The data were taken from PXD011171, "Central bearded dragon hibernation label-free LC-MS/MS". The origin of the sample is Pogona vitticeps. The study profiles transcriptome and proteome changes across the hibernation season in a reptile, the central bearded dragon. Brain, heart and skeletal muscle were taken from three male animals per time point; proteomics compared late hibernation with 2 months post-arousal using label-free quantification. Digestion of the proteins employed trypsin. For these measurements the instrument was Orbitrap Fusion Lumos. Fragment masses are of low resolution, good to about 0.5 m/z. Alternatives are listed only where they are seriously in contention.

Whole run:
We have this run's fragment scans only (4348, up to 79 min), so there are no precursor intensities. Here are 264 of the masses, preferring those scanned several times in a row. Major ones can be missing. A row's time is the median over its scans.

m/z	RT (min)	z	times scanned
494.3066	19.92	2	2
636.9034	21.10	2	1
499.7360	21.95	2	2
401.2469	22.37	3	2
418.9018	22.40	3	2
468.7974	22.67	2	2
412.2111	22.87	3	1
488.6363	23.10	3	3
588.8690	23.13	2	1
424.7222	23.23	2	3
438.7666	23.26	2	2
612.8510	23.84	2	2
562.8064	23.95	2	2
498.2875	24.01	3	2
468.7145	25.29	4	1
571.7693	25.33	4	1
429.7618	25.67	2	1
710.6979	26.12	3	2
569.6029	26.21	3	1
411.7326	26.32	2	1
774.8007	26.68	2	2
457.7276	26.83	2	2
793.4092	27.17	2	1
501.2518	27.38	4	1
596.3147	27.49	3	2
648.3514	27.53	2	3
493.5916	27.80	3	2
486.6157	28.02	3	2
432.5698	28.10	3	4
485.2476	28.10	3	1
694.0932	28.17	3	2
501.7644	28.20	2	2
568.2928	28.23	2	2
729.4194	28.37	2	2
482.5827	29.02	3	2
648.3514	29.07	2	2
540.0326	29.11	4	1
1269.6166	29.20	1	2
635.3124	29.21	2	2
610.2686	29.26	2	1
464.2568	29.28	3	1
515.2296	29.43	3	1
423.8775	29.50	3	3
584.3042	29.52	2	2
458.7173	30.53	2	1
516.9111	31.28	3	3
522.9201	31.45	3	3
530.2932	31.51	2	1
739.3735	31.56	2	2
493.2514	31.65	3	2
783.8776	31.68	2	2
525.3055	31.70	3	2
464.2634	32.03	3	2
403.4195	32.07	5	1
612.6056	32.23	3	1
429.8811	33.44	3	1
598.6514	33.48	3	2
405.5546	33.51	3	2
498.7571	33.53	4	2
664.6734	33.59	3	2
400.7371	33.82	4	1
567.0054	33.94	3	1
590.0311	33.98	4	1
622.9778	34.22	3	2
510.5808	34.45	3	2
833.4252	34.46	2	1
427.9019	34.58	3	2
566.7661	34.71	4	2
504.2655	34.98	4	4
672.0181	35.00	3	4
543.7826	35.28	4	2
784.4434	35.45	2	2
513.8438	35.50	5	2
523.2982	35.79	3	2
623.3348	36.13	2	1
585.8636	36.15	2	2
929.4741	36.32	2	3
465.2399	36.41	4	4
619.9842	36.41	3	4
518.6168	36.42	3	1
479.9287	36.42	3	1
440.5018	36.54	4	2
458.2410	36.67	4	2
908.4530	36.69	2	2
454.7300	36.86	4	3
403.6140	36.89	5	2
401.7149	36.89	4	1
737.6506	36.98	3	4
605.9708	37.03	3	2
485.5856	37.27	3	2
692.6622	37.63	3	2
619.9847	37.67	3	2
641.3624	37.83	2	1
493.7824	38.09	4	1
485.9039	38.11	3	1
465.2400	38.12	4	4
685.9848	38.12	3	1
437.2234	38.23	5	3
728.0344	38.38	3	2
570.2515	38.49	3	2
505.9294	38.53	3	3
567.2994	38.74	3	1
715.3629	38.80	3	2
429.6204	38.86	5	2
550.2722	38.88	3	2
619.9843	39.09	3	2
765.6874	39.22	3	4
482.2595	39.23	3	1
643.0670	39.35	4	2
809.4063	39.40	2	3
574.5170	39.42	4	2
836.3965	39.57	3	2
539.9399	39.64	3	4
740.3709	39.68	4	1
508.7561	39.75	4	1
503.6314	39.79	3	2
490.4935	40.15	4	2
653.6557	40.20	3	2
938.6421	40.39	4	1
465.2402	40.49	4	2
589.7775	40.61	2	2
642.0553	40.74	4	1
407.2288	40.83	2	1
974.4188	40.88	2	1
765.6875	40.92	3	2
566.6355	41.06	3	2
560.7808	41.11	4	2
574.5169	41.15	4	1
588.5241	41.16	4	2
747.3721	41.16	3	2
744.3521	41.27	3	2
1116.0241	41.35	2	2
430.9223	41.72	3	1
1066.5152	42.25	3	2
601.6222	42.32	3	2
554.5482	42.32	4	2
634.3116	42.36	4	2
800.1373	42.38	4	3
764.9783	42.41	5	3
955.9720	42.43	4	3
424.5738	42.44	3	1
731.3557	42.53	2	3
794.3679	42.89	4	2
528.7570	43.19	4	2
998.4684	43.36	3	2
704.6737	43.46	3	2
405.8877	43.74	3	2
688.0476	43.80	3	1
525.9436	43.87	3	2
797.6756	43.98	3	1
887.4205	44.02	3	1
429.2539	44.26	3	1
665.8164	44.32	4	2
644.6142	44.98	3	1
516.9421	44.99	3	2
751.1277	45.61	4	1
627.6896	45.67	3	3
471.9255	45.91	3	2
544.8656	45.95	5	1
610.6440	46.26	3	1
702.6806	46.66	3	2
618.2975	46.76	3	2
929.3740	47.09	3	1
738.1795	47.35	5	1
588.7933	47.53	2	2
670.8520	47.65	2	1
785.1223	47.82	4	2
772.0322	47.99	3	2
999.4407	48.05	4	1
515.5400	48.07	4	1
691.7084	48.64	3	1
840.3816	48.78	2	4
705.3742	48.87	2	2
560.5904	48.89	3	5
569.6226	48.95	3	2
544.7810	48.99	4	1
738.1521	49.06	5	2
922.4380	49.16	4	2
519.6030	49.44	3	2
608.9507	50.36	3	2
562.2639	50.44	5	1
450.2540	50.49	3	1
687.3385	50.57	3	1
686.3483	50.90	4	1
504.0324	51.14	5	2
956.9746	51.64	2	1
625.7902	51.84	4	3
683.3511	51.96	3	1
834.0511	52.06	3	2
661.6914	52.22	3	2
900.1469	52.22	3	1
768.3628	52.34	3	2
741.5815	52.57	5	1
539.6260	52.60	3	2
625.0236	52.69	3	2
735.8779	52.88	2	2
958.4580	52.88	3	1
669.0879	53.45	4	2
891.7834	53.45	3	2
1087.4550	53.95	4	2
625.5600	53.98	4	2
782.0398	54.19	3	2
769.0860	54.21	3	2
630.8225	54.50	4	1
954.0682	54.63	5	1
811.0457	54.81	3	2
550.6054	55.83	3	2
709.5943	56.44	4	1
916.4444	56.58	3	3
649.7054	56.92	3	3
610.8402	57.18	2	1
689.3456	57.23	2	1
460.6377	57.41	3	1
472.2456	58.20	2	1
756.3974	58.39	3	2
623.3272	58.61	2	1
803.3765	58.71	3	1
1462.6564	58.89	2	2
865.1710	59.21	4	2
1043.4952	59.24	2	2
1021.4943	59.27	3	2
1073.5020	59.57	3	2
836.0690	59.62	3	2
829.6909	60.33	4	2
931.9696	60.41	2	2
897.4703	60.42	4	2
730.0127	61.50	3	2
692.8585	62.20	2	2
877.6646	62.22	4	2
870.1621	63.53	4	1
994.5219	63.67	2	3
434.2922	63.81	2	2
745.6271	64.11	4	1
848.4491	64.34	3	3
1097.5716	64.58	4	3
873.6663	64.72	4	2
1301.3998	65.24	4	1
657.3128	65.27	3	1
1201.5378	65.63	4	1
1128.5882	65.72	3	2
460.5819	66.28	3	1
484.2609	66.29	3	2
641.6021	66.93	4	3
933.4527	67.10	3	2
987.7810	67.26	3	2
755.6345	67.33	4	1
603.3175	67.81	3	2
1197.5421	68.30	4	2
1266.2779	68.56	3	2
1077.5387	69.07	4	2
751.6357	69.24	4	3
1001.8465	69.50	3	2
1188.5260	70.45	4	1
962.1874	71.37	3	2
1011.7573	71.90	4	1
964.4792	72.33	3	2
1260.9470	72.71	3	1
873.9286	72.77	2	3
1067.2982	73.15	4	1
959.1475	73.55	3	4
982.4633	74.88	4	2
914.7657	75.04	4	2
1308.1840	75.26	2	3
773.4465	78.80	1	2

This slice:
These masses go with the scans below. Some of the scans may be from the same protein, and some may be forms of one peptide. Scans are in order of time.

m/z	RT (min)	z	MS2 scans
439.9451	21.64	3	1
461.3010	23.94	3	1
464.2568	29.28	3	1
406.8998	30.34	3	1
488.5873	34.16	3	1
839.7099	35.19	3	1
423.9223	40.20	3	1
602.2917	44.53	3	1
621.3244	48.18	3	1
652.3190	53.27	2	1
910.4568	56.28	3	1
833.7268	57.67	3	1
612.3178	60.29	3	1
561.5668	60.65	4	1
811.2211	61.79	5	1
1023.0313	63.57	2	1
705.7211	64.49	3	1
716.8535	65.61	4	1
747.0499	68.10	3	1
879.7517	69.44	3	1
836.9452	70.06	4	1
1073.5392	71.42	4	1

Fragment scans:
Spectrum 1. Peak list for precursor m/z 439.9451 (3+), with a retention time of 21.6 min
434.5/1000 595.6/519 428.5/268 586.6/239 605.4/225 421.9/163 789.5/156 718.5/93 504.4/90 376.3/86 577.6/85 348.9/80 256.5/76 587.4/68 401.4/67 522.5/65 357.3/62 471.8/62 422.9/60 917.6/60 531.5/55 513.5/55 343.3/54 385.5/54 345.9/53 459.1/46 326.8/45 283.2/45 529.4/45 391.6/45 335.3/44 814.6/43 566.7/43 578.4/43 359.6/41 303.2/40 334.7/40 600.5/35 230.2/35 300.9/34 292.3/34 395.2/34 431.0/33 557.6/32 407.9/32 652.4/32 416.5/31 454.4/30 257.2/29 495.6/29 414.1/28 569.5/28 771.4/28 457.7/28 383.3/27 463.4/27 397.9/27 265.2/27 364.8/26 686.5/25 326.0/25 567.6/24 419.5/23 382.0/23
Annotated peaks: no ion series assigned
Proposed peptide: not identified

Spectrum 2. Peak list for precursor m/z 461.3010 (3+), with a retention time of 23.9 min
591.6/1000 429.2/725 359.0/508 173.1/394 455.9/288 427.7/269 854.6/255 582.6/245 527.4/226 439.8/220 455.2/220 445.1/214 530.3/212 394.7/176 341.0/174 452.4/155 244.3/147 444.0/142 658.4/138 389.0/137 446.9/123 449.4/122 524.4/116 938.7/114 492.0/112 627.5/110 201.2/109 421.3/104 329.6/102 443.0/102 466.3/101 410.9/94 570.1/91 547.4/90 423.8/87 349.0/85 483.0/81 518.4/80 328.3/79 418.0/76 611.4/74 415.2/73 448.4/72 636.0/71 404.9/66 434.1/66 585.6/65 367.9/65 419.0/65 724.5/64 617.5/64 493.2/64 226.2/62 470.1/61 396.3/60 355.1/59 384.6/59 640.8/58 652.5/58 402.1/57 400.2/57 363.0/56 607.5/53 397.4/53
Annotated peaks:
* 244.3 = y2 +PK
* 530.3 = y5 +ASK
* 658.4 = y6 +K
* 329.6 = y6²⁺
* 854.6 = y8 +PV
* 492.0 = y9²⁺ +K
* 527.4 = y10²⁺ +A
* 591.6 = y11²⁺ +K
* 201.2 = b2 +TV
* 400.2 = b4 +KA
* 724.5 = b7 +KPV
* 363.0 = b7²⁺
* 570.1 = b11²⁺
* 226.2 = y2-H2O
* 173.1 = a2
* 427.7 = y8²⁺ or y12³⁺
Proposed peptide: TVKAKPVKASKPK, 99%
Source protein: Histone H1.0 (H1-0, A0A6J0T411)

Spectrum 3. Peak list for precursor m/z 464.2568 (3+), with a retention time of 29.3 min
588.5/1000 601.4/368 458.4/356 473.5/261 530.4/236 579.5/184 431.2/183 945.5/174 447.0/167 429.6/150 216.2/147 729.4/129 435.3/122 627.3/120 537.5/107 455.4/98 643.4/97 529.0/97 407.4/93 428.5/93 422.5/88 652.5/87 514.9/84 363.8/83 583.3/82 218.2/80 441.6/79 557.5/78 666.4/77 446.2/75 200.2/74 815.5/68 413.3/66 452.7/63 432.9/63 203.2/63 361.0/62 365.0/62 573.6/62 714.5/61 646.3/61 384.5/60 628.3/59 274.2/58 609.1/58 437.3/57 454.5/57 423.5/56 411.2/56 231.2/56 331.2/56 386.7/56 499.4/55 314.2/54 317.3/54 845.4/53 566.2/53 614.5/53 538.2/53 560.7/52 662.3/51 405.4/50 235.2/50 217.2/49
Annotated peaks:
* 218.2 = y2 +AK
* 331.2 = y3 +L
* 530.4 = y5 +AQ
* 601.4 = y6 +A
* 729.4 = y7 +K
* 945.5 = y9 +SE
* 473.5 = y9²⁺
* 588.5 = y11²⁺ +TE
* 652.5 = y12²⁺ +K
* 435.3 = y12³⁺
* 216.2 = b2 +SK
* 317.3 = b3 +T
* 446.2 = b4 +E
* 662.3 = b6 +SE
* 431.2 = b8²⁺ +KA
* 314.2 = y3-NH3
* 529.0 = y10-H2O²⁺
* 579.5 = y11-H2O²⁺
* 643.4 = y12-H2O²⁺
* 422.5 = b8-H2O²⁺
* 458.4 = prec-H2O³⁺
Proposed peptide: SKTESEKAAQLAK, 99%
Source protein: Calpastatin (CAST, A0A6J0TK89)

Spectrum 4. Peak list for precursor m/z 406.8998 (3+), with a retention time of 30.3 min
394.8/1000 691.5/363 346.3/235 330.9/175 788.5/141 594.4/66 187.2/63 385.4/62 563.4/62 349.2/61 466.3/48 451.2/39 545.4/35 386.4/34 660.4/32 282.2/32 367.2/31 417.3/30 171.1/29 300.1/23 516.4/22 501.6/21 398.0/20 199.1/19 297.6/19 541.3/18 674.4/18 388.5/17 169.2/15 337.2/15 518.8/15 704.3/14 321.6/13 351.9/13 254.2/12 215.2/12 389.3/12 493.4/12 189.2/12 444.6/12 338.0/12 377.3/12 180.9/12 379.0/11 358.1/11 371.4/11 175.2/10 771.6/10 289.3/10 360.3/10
Annotated peaks:
* 466.3 = y3 +YRK
* 594.4 = y4 +K
* 691.5 = y5 +P
* 346.3 = y5²⁺
* 788.5 = y6 +P
* 394.8 = y6²⁺
* 451.2 = y7²⁺ +I
* 545.4 = y9²⁺ +ST
* 300.1 = b3-H2O
Proposed peptide: ESTIPPKYRK, 99%
Source protein: Calpastatin (CAST, A0A6J0TK89)

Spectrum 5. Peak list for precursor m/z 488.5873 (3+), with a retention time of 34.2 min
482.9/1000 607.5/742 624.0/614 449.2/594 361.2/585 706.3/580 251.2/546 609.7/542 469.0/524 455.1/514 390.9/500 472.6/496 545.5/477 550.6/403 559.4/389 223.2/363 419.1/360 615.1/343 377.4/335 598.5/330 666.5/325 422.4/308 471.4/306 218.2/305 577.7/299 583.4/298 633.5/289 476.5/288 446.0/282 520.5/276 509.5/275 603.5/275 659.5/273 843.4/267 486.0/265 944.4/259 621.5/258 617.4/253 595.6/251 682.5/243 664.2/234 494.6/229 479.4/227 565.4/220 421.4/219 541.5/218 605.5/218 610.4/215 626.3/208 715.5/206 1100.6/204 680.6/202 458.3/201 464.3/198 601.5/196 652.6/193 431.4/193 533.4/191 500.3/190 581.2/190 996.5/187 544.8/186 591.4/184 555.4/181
Annotated peaks:
* 218.2 = y2 +AK
* 605.5 = y5 +EEE
* 706.3 = y6 +T
* 843.4 = y7 +H
* 422.4 = y7²⁺
* 944.4 = y8 +T
* 472.6 = y8²⁺
* 1100.6 = y10 +GV
* 607.5 = y11²⁺ +I
* 664.2 = y12²⁺ +L
* 251.2 = b2 +HL
* 421.4 = b4 +IG
* 520.5 = b5 +V
* 621.5 = b6 +T
* 494.6 = b9²⁺ +HTE
* 559.4 = b10²⁺ +E
* 624.0 = b11²⁺ +E
* 659.5 = b12²⁺ +A
* 458.3 = y4-H2O
* 486.0 = b9-H2O²⁺
* 223.2 = a2
* 550.6 = y10²⁺ or b10-H2O²⁺
* 482.9 = prec-H2O³⁺
Proposed peptide: HLIGVTHTEEEAK, 99%
Source protein: Cytochrome c1, heme protein, mitochondrial (CYC1, A0ABM5GD50)

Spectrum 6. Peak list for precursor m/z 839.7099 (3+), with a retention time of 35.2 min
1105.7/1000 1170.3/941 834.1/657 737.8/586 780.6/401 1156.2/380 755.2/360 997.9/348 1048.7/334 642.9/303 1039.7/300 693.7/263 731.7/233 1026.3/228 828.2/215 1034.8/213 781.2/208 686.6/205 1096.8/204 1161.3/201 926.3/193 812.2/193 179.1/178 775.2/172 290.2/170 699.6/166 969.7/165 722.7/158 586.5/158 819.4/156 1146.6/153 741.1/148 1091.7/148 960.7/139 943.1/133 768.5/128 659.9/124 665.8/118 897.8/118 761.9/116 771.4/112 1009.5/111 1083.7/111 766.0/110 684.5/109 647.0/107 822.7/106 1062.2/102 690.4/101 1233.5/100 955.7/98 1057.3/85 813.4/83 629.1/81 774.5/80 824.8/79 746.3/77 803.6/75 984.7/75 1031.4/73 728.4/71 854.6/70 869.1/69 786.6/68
Annotated peaks:
* 179.1 = y1 +C(cam)
* 781.2 = y8
* 1009.5 = y12
* 1233.5 = y14 +SH
* 586.5 = b10²⁺
* 642.9 = b11²⁺ +L
* 686.6 = b12²⁺ +S
* 755.2 = b13²⁺ +H
* 812.2 = b15²⁺ +GG
* 869.1 = b17²⁺ +GG
* 897.8 = b18²⁺ +G
* 926.3 = b19²⁺ +G
* 969.7 = b20²⁺ +S
* 997.9 = b21²⁺ +G
* 1048.7 = b22²⁺ +T
* 699.6 = b22³⁺
* 1105.7 = b23²⁺ +N
* 737.8 = b23³⁺
* 1170.3 = b24²⁺ +E
* 780.6 = b24³⁺
* 1039.7 = b22-H2O²⁺
* 774.5 = b14-H2O²⁺ or b24-H2O³⁺
* 834.1 = prec-H2O³⁺
Proposed peptide: TDRRNEQTGLLSHGGGGGGSGTNEC(cam), 99%
Source protein: Basal cell adhesion molecule (BCAM, A0ABM5ETE6)

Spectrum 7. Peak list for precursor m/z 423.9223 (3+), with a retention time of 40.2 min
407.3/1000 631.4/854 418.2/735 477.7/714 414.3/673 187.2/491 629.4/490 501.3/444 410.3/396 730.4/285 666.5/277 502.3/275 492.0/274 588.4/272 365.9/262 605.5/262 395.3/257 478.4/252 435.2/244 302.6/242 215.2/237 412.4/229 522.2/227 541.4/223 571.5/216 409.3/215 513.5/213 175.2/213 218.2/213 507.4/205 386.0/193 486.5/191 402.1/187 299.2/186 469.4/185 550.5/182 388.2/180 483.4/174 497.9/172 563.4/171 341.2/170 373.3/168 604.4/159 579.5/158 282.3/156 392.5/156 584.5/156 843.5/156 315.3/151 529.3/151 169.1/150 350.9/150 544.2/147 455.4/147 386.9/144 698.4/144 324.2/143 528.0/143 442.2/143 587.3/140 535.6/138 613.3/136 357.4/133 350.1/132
Annotated peaks:
* 218.2 = y2 +AK
* 414.3 = y4 +PV
* 501.3 = y5 +S
* 629.4 = y6 +K
* 315.3 = y6²⁺
* 730.4 = y7 +T
* 365.9 = y7²⁺
* 843.5 = y8 +L
* 486.5 = y9²⁺ +Q
* 571.5 = y11²⁺ +GL
* 299.2 = b3 +QGL
* 477.7 = b9²⁺
* 169.1 = b2-NH3
* 418.2 = prec-H2O³⁺
Proposed peptide: QGLQLTKSPVAK, 99%
Source protein: PALM2-AKAP2 fusion protein isoform X1 (PALM2AKAP2, A0A6J0TGT0)

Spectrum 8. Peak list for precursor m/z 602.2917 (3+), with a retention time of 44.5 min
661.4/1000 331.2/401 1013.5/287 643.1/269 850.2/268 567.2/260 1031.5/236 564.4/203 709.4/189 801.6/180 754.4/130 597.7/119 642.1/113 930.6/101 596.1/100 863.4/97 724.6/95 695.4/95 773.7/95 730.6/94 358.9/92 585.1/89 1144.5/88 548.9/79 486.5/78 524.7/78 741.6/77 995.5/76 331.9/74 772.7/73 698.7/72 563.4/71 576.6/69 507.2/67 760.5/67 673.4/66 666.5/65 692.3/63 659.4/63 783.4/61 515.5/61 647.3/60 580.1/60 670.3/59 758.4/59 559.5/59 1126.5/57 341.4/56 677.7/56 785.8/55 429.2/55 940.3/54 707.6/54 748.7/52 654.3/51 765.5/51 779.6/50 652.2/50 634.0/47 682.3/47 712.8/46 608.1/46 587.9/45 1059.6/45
Annotated peaks:
* 564.4 = y4
* 661.4 = y5 +P
* 331.2 = y5²⁺
* 567.2 = y9²⁺
* 801.6 = b7
* 930.6 = b8 +E
* 1031.5 = b9 +T
* 1144.5 = b10 +I
* 654.3 = b6-H2O
* 783.4 = b7-H2O
* 1013.5 = b9-H2O
Proposed peptide: EKLGEDEETIPPEYR, 99%
Source protein: Calpastatin (CAST, A0A6J0TK89)

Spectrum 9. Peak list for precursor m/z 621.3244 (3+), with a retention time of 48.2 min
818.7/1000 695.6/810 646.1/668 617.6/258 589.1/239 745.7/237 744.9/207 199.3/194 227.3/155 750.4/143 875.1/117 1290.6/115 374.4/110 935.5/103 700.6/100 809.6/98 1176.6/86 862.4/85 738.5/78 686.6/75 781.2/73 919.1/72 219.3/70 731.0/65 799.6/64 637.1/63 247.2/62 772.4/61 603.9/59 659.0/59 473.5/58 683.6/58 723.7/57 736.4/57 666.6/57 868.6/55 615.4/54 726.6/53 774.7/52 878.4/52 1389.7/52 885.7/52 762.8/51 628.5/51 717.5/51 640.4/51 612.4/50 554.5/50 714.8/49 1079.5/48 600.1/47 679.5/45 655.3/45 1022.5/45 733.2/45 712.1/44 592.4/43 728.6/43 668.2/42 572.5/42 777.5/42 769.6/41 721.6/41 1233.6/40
Annotated peaks:
* 592.4 = y4
* 750.4 = y6 +GT
* 878.4 = y7 +K
* 935.5 = y8 +G
* 1022.5 = y9 +S
* 1079.5 = y10 +G
* 1176.6 = y11 +P
* 589.1 = y11²⁺
* 1233.6 = y12 +G
* 617.6 = y12²⁺
* 1290.6 = y13 +G
* 646.1 = y13²⁺
* 1389.7 = y14 +V
* 695.6 = y14²⁺
* 744.9 = y15²⁺ +V
* 818.7 = y16²⁺ +F
* 875.1 = y17²⁺ +I
* 227.3 = b2 +II
* 374.4 = b3 +F
* 473.5 = b4 +V
* 572.5 = b5 +V
* 809.6 = y16-H2O²⁺
* 554.5 = b5-H2O
* 199.3 = a2
Proposed peptide: IIFVVGGPGSGKGTQC(cam)ER, 99%
Source protein: Adenylate kinase isoenzyme 1 (AK1, A0A6J0TPN0)

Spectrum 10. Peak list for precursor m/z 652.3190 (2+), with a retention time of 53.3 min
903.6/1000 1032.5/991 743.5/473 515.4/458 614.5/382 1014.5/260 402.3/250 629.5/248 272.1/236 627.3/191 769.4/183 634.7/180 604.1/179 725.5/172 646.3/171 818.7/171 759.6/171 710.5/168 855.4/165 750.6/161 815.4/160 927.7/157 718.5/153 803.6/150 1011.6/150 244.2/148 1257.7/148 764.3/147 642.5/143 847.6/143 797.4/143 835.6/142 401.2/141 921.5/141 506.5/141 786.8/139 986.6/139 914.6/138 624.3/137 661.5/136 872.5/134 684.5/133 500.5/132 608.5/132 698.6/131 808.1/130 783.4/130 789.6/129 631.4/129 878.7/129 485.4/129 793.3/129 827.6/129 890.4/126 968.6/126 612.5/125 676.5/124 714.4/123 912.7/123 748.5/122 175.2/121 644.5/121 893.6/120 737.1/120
Annotated peaks:
* 175.2 = y1 +R
* 402.3 = y3 +NL
* 515.4 = y4 +I
* 614.5 = y5 +V
* 743.5 = y6 +E
* 903.6 = y7 +C(cam)
* 1032.5 = y8 +E
* 272.1 = b3 +DGV
* 401.2 = b4 +E
* 725.5 = y6-H2O
* 1014.5 = y8-H2O
* 244.2 = a3
Proposed peptide: DGVEC(cam)EVINLR, 99%
Source protein: Pyruvate dehydrogenase E1 component subunit beta (PDHB, A0A6J0TU79)

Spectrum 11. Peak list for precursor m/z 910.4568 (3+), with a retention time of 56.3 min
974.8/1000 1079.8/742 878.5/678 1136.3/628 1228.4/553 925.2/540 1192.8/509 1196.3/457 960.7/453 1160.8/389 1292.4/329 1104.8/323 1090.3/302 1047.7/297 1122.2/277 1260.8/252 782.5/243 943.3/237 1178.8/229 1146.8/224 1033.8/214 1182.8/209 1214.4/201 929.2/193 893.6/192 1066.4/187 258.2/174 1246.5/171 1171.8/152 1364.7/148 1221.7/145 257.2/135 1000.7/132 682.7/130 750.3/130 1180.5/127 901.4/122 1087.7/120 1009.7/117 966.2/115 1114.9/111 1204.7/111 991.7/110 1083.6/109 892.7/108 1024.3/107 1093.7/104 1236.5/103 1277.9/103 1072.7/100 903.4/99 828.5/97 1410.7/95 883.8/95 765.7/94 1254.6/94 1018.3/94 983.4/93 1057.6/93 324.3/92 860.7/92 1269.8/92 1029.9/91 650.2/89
Annotated peaks:
* 782.5 = y7
* 1009.7 = y9 +QV
* 1221.7 = y22²⁺
* 903.4 = b8
* 860.7 = b16²⁺
* 925.2 = b17²⁺ +Q
* 974.8 = b18²⁺ +V
* 1079.8 = b20²⁺ +PL
* 1136.3 = b21²⁺ +I
* 1192.8 = b22²⁺ +L
* 1228.4 = b23²⁺ +A
* 1292.4 = b24²⁺ +Q
* 257.2 = y2-H2O
* 258.2 = y2-NH3
* 983.4 = b9-NH3
Proposed peptide: TGERTNPM(ox)PSGRFDSAQVPLILAQQ, 99%
Source protein: Alpha-sarcoglycan (SGCA, A0A6J0TQE4)

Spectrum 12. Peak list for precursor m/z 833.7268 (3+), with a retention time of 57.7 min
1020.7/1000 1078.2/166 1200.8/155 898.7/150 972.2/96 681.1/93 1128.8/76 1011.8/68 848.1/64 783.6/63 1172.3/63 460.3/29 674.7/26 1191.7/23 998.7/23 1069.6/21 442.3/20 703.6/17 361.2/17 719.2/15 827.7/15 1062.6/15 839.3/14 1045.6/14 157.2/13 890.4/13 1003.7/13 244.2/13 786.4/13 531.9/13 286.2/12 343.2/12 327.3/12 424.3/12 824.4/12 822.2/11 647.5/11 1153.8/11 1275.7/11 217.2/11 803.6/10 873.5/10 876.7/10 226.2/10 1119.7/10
Annotated peaks:
* 1191.7 = y10
* 783.6 = y13²⁺ +C(cam)LT
* 848.1 = y14²⁺ +E
* 898.7 = y15²⁺ +T
* 972.2 = y16²⁺ +F
* 1020.7 = y17²⁺ +P
* 681.1 = y17³⁺
* 1078.2 = y18²⁺ +D
* 1128.8 = y19²⁺ +T
* 1172.3 = y20²⁺ +S
* 1200.8 = y21²⁺ +G
* 460.3 = b5
Proposed peptide: VGSTDPFTEC(cam)LTEATSPNNRFR, 99%
Source protein: Alpha-sarcoglycan (SGCA, A0A6J0TQE4)

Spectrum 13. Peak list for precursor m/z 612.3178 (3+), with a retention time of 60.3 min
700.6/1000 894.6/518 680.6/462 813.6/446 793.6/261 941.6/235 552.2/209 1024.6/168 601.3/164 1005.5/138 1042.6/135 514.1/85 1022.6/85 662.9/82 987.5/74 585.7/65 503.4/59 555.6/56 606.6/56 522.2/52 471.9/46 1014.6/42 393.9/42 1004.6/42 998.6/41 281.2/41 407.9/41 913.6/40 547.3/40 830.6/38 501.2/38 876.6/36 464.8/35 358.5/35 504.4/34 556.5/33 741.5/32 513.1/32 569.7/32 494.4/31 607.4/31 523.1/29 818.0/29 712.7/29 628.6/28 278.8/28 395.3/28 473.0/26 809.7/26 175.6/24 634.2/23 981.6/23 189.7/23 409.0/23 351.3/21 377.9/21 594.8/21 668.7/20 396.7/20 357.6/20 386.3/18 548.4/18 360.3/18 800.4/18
Annotated peaks:
* 680.6 = y6
* 793.6 = y7 +I
* 894.6 = y8 +T
* 1022.6 = y9 +Q
* 818.0 = y14²⁺
* 700.6 = b6
* 813.6 = b7 +I
* 941.6 = b8 +Q
* 1042.6 = b9 +T
* 1005.5 = y9-NH3
* 1024.6 = b9-H2O
Proposed peptide: SIRPMDIQTIESSVMK, 99%
Source protein: Pyruvate dehydrogenase E1 component subunit beta (PDHB, A0A6J0TU79)

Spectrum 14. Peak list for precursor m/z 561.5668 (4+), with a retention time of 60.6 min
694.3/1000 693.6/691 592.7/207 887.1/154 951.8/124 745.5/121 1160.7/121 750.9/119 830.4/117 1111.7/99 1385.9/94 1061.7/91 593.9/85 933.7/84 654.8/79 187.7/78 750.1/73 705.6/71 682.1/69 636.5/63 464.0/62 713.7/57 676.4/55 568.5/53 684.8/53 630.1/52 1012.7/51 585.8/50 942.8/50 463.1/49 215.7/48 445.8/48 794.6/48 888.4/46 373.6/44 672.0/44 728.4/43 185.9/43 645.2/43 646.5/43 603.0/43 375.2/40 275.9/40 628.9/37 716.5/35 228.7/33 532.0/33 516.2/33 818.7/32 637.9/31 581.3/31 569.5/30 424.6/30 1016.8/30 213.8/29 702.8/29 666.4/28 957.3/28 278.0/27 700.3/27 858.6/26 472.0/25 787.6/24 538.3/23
Annotated peaks:
* 592.7 = y5
* 705.6 = y6 +I
* 818.7 = y7 +I
* 933.7 = y8 +D
* 1061.7 = y9 +K
* 1160.7 = y10 +V
* 581.3 = y10²⁺
* 645.2 = y11²⁺ +Q
* 1385.9 = y12 +P
* 693.6 = y12²⁺
* 750.1 = y13²⁺ +I
* 830.4 = y14²⁺ +C(cam)
* 887.1 = y15²⁺ +N
* 951.8 = y16²⁺ +E
* 745.5 = b6
* 858.6 = b7 +I
* 713.7 = b12²⁺
* 728.4 = b6-NH3
* 593.9 = y5 13C
Proposed peptide: VLEENC(cam)IPQVKDIIFAVKK, 99%
Source protein: Pyruvate dehydrogenase E1 component subunit beta (PDHB, A0A6J0TU79)

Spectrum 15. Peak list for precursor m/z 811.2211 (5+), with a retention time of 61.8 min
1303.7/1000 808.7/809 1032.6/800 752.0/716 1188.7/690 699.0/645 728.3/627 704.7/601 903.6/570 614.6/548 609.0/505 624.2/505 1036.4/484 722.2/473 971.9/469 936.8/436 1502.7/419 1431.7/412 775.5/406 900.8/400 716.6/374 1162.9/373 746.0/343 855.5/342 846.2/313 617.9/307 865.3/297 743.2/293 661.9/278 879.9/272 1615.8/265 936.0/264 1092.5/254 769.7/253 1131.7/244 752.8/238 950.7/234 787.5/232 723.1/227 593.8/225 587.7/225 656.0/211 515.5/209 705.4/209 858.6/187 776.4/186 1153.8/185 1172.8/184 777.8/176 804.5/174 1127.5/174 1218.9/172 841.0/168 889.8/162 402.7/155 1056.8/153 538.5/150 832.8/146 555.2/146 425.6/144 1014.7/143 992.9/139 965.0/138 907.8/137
Against scan 10, this peptide measures about 2748.45 Da heavier. Recurring here: scan 10's y4, y5, y7 and y8.
Annotated peaks:
* 515.5 = y4
* 614.6 = y5 +V
* 903.6 = y7 +C(cam)E
* 1032.6 = y8 +E
* 1131.7 = y9 +V
* 1188.7 = y10 +G
* 1303.7 = y11 +D
* 1431.7 = y12 +K
* 716.6 = y12²⁺
* 1502.7 = y13 +A
* 1615.8 = y14 +L
* 808.7 = y14²⁺
* 865.3 = y15²⁺ +I
* 900.8 = y16²⁺ +A
* 936.0 = y17²⁺ +A
* 971.9 = y18²⁺ +A
* 1036.4 = y19²⁺ +E
* 1092.5 = y20²⁺ +L
* 1172.8 = y21²⁺ +C(cam)
* 879.9 = y24³⁺ +VGH
* 704.7 = b19³⁺
* 728.3 = b20³⁺ +A
* 1127.5 = b21²⁺ +A
* 1162.9 = b22²⁺ +A
* 775.5 = b22³⁺
* 1014.7 = y8-H2O
* 1153.8 = b22-H2O²⁺
* 538.5 = b10²⁺ or b5
* 752.0 = b21³⁺ or y13²⁺
Proposed peptide: EGTHITLVSHSRPVGHC(cam)LEAAAILAKDGVEC(cam)EVINLR, 99%
Source protein: Pyruvate dehydrogenase E1 component subunit beta (PDHB, A0A6J0TU79)

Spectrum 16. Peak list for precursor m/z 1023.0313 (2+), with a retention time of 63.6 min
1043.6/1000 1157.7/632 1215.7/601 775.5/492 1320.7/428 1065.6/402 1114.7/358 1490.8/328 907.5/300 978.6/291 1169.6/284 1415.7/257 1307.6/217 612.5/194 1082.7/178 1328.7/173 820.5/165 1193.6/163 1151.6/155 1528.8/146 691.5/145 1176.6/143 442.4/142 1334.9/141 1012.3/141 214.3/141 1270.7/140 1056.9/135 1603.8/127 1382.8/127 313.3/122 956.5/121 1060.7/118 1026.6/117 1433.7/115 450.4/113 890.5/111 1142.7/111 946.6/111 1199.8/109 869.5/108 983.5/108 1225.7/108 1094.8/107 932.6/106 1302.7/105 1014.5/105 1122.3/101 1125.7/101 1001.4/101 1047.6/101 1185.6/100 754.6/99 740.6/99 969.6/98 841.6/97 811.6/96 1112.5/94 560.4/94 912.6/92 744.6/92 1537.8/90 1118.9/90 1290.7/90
Annotated peaks: no ion series assigned
Proposed peptide: no peptide assigned

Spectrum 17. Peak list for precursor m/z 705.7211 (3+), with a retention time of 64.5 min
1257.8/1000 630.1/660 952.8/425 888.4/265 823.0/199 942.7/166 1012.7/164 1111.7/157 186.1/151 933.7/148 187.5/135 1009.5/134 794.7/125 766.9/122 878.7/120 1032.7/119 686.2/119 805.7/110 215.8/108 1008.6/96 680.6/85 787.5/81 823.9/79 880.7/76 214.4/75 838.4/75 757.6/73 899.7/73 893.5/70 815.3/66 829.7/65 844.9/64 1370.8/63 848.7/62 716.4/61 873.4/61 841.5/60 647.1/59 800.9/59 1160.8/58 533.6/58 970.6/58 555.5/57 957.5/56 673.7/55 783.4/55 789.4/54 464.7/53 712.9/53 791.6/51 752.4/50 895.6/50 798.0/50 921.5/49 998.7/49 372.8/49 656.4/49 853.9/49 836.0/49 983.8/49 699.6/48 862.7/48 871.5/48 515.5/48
Compared with scan 14, this peptide measures about 128.10 Da lighter. Shifted by that mass, divided by the ion's charge: that scan's y8 to 805.7 (y7 here), y9 to 933.7 (y8 here), y10 to 1032.7 (y9 here), y12 to 1257.8 (y11 here), y13²⁺ to 686.2 (y12²⁺ here).
Annotated peaks:
* 805.7 = y7
* 933.7 = y8 +K
* 1032.7 = y9 +V
* 1160.8 = y10 +Q
* 1257.8 = y11 +P
* 1370.8 = y12 +I
* 686.2 = y12²⁺
* 823.0 = y14²⁺ +NC(cam)
* 1008.6 = y17²⁺ +LEE
* 787.5 = y7-H2O
* 878.7 = y15-H2O²⁺
* 841.5 = b7-NH3
Proposed peptide: VLEENC(cam)IPQVKDIIFAVK, 99%
Source protein: Pyruvate dehydrogenase E1 component subunit beta (PDHB, A0A6J0TU79)

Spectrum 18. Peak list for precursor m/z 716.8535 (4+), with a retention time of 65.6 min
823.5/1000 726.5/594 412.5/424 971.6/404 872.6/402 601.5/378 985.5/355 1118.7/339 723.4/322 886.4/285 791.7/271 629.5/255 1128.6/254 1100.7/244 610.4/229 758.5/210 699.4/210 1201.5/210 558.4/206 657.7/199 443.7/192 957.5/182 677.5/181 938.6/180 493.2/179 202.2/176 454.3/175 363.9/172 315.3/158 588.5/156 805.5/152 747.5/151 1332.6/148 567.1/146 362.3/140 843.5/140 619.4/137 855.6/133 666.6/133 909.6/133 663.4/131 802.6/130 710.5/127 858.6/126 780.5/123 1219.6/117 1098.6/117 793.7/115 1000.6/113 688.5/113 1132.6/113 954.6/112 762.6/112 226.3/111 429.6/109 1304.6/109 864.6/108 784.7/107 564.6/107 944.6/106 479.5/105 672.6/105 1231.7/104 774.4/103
Annotated peaks:
* 558.4 = y5
* 629.5 = y6 +A
* 315.3 = y6²⁺
* 726.5 = y7 +P
* 363.9 = y7²⁺
* 823.5 = y8 +P
* 412.5 = y8²⁺
* 938.6 = y9 +D
* 1098.6 = y10 +C(cam)
* 710.5 = y13²⁺ +TGY
* 362.3 = b7²⁺
* 886.4 = b8 +Y
* 443.7 = b8²⁺
* 985.5 = b9 +V
* 493.2 = b9²⁺
* 1132.6 = b10 +F
* 567.1 = b10²⁺
* 1219.6 = b11 +S
* 610.4 = b11²⁺
* 1332.6 = b12 +L
* 802.6 = b15²⁺ +LTG
* 1118.7 = b20²⁺
* 805.5 = y8-H2O
* 1201.5 = b11-H2O
* 793.7 = b15-H2O²⁺
* 957.5 = a9
* 723.4 = b13²⁺ or b7
Proposed peptide: ARHGGEDYVFSLLTGYC(cam)DPPAGVNLR, 99%
Source protein: Cytochrome c1, heme protein, mitochondrial (CYC1, A0ABM5GD50)

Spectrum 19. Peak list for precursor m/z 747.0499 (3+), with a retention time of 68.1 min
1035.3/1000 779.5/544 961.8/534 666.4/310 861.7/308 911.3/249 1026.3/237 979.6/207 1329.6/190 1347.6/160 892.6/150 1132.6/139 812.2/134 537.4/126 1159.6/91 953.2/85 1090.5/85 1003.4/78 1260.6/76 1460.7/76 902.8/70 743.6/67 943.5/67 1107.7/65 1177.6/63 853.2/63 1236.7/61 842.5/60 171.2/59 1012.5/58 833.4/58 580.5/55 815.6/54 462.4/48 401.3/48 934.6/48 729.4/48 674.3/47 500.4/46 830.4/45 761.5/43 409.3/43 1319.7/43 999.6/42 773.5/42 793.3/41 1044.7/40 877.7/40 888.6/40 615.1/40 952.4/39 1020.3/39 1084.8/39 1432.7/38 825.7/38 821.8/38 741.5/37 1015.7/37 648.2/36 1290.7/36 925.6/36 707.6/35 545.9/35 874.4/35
Annotated peaks:
* 409.3 = y3 +FSR
* 537.4 = y4 +Q
* 666.4 = y5 +E
* 779.5 = y6 +L
* 892.6 = y7 +I
* 979.6 = y8 +S
* 1107.7 = y9 +Q
* 1236.7 = y10 +E
* 812.2 = y13²⁺ +RDD
* 861.7 = y14²⁺ +V
* 911.3 = y15²⁺ +V
* 961.8 = y16²⁺ +T
* 1035.3 = y17²⁺ +F
* 1084.8 = y18²⁺ +V
* 171.2 = b2 +AV
* 773.5 = b7
* 888.6 = b8 +D
* 1132.6 = b10 +DE
* 1260.6 = b11 +Q
* 1347.6 = b12 +S
* 674.3 = b12²⁺
* 1460.7 = b13 +I
* 761.5 = y6-H2O
* 874.4 = y7-H2O
* 1026.3 = y17-H2O²⁺
* 401.3 = b4-H2O
* 500.4 = b5-H2O
* 1329.6 = b12-H2O
Proposed peptide: AVFTVVRDDEQSILEQFSR, 99%
Source protein: PALM2-AKAP2 fusion protein isoform X1 (PALM2AKAP2, A0A6J0TGT0)

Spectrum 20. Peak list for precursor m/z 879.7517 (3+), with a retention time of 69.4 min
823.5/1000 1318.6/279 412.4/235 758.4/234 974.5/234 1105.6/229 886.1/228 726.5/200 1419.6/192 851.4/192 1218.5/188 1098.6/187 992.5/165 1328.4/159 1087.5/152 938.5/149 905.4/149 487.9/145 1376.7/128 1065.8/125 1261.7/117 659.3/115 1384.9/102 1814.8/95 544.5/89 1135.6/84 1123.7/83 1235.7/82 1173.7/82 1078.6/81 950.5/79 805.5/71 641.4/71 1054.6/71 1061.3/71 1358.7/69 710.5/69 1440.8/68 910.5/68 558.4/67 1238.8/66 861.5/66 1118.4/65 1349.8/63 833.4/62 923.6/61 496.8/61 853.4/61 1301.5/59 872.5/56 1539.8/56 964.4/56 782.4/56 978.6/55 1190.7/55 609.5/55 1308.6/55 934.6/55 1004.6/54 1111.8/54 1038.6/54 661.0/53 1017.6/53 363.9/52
Compared with scan 18, this peptide measures about 227.15 Da lighter. Recurring here: that scan's y5, y7, y7²⁺, y8, y8²⁺, y9, y10 and y13²⁺. Moved by the same mass, divided by the ion's charge: that scan's b8 to 659.3 (b6 here), b9 to 758.4 (b7 here), b10 to 905.4 (b8 here), b11 to 992.5 (b9 here), b11²⁺ to 496.8 (b9²⁺ here).
Annotated peaks:
* 558.4 = y5
* 726.5 = y7 +PA
* 363.9 = y7²⁺
* 823.5 = y8 +P
* 412.4 = y8²⁺
* 938.5 = y9 +D
* 1098.6 = y10 +C(cam)
* 1261.7 = y11 +Y
* 1318.6 = y12 +G
* 1419.6 = y13 +T
* 710.5 = y13²⁺
* 659.3 = b6
* 758.4 = b7 +V
* 905.4 = b8 +F
* 992.5 = b9 +S
* 496.8 = b9²⁺
* 1105.6 = b10 +L
* 1218.5 = b11 +L
* 1376.7 = b13 +TG
* 1539.8 = b14 +Y
* 1814.8 = b16 +C(cam)D
* 805.5 = y8-H2O
* 974.5 = b9-H2O
* 487.9 = b9-H2O²⁺
* 1087.5 = b10-H2O
* 1358.7 = b13-H2O
* 1190.7 = a11
Proposed peptide: HGGEDYVFSLLTGYC(cam)DPPAGVNLR, 99%
Source protein: Cytochrome c1, heme protein, mitochondrial (CYC1, A0ABM5GD50)

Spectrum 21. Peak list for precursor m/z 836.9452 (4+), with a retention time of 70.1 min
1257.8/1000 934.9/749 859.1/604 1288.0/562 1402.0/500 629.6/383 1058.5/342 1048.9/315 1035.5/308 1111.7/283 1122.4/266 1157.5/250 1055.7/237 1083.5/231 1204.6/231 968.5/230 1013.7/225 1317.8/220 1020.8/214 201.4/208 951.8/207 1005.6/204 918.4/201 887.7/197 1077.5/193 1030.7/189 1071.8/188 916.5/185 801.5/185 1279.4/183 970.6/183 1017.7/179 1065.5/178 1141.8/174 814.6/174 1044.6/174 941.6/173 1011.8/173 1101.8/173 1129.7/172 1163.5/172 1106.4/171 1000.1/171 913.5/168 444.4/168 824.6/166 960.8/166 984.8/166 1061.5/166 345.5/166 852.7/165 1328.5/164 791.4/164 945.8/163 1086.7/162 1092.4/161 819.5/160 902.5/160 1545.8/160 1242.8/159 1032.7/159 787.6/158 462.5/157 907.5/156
Annotated peaks:
* 1032.7 = y9
* 1257.8 = y11 +PQ
* 629.6 = y11²⁺
* 887.7 = y15²⁺
* 1058.5 = y18²⁺ +VLE
* 1122.4 = y19²⁺ +K
* 1288.0 = y22²⁺ +PYA
* 859.1 = y22³⁺
* 1402.0 = y24²⁺ +PM
* 934.9 = y24³⁺
* 1048.9 = y28³⁺
* 1044.6 = b19²⁺
* 1328.5 = b24²⁺
* 916.5 = y8-NH3
* 1035.5 = b19-H2O²⁺
* 1157.5 = y20²⁺ or b21²⁺
Proposed peptide: VTGADVPMPYAKVLEENC(cam)IPQVKDIIFAVK, 90%
Source protein: Pyruvate dehydrogenase E1 component subunit beta (PDHB, A0A6J0TU79)

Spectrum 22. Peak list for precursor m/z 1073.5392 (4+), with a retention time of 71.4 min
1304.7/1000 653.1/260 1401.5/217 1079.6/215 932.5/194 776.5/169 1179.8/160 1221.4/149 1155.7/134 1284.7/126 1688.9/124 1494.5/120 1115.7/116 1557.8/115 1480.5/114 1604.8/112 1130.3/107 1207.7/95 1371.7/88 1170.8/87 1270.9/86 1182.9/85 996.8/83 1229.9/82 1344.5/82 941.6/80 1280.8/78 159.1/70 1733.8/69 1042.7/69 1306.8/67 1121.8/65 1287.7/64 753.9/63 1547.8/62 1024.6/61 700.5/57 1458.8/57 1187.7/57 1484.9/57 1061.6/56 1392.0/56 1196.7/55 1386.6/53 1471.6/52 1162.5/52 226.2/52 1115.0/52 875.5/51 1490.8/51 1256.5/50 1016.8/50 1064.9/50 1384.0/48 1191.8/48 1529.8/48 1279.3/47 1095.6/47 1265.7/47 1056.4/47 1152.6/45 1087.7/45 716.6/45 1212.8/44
Relative to scan 13, the neutral mass is about 2456.20 Da heavier. Recurring here: that scan's b6, b8 and b9.
Annotated peaks:
* 776.5 = y7
* 875.5 = y8 +V
* 932.5 = y9 +G
* 1079.6 = y10 +F
* 1207.7 = y11 +Q
* 1304.7 = y12 +P
* 653.1 = y12²⁺
* 1490.8 = y13 +W
* 1547.8 = y14 +G
* 1604.8 = y15 +G
* 1733.8 = y16 +E
* 1187.7 = y22²⁺
* 700.5 = b6
* 941.6 = b8 +IQ
* 1042.7 = b9 +T
* 1155.7 = b10 +I
* 1284.7 = b11 +E
* 1371.7 = b12 +S
* 1458.8 = b13 +S
* 1557.8 = b14 +V
* 1688.9 = b15 +M
* 1130.3 = b20²⁺
* 1179.8 = b21²⁺ +V
* 1344.5 = b24²⁺ +TVE
* 1401.5 = b26²⁺ +GG
* 1494.5 = b27²⁺ +W
* 996.8 = b27³⁺
* 1061.6 = y10-H2O
* 1287.7 = y12-NH3
* 1529.8 = y14-H2O
* 1024.6 = b9-H2O
* 1170.8 = b21-H2O²⁺
* 1221.4 = b22-H2O²⁺
* 1270.9 = b23-H2O²⁺
* 159.1 = imm W
Proposed peptide: SIRPMDIQTIESSVMKTNNLVTVEGGWPQFGVGAEIC(cam)AR, 99%
Source protein: Pyruvate dehydrogenase E1 component subunit beta (PDHB, A0A6J0TU79)

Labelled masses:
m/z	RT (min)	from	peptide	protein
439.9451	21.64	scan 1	not assigned	-
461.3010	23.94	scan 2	TVKAKPVKASKPK	H1-0
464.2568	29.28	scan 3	SKTESEKAAQLAK	CAST
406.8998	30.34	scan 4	ESTIPPKYRK	CAST
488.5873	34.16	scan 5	HLIGVTHTEEEAK	CYC1
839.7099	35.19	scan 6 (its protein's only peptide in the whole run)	TDRRNEQTGLLSHGGGGGGSGTNEC(cam)	BCAM (rests on one peptide)
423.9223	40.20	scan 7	QGLQLTKSPVAK	PALM2AKAP2
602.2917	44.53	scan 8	EKLGEDEETIPPEYR	CAST
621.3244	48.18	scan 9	IIFVVGGPGSGKGTQC(cam)ER	AK1
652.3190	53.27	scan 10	DGVEC(cam)EVINLR	PDHB
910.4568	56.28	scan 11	TGERTNPM(ox)PSGRFDSAQVPLILAQQ	SGCA
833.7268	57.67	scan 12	VGSTDPFTEC(cam)LTEATSPNNRFR	SGCA
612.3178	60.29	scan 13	SIRPMDIQTIESSVMK	PDHB
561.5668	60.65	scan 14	VLEENC(cam)IPQVKDIIFAVKK	PDHB
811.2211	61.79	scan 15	EGTHITLVSHSRPVGHC(cam)LEAAAILAKDGVEC(cam)EVINLR	PDHB
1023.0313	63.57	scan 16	not assigned	-
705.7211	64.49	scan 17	VLEENC(cam)IPQVKDIIFAVK	PDHB
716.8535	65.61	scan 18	ARHGGEDYVFSLLTGYC(cam)DPPAGVNLR	CYC1
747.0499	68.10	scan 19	AVFTVVRDDEQSILEQFSR	PALM2AKAP2
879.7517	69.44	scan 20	HGGEDYVFSLLTGYC(cam)DPPAGVNLR	CYC1
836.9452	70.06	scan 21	VTGADVPMPYAKVLEENC(cam)IPQVKDIIFAVK	PDHB
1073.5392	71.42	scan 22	SIRPMDIQTIESSVMKTNNLVTVEGGWPQFGVGAEIC(cam)AR	PDHB

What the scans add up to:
- Scans 3, 4 and 8: 3 peptides of Calpastatin (CAST, A0A6J0TK89). These scans cover residues 109-121, 310-319 and 628-642 of its 885 residues.
- Scans 5, 18 and 20: 3 peptides of Cytochrome c1, heme protein, mitochondrial (CYC1, A0ABM5GD50). These scans cover residues 120-132 and 189-214 of its 312 residues.
- Scans 7 and 19: 2 peptides of PALM2-AKAP2 fusion protein isoform X1 (PALM2AKAP2, A0A6J0TGT0). These scans cover residues 881-899 and 1182-1193 of its 1312 residues.
- Scans 10, 13, 14, 15, 17, 21 and 22: 7 peptides of Pyruvate dehydrogenase E1 component subunit beta (PDHB, A0A6J0TU79). These scans cover residues 241-316 and 333-363 of its 367 residues.
- Scans 11 and 12: 2 peptides of Alpha-sarcoglycan (SGCA, A0A6J0TQE4). These scans cover residues 205-226 and 370-394 of its 394 residues.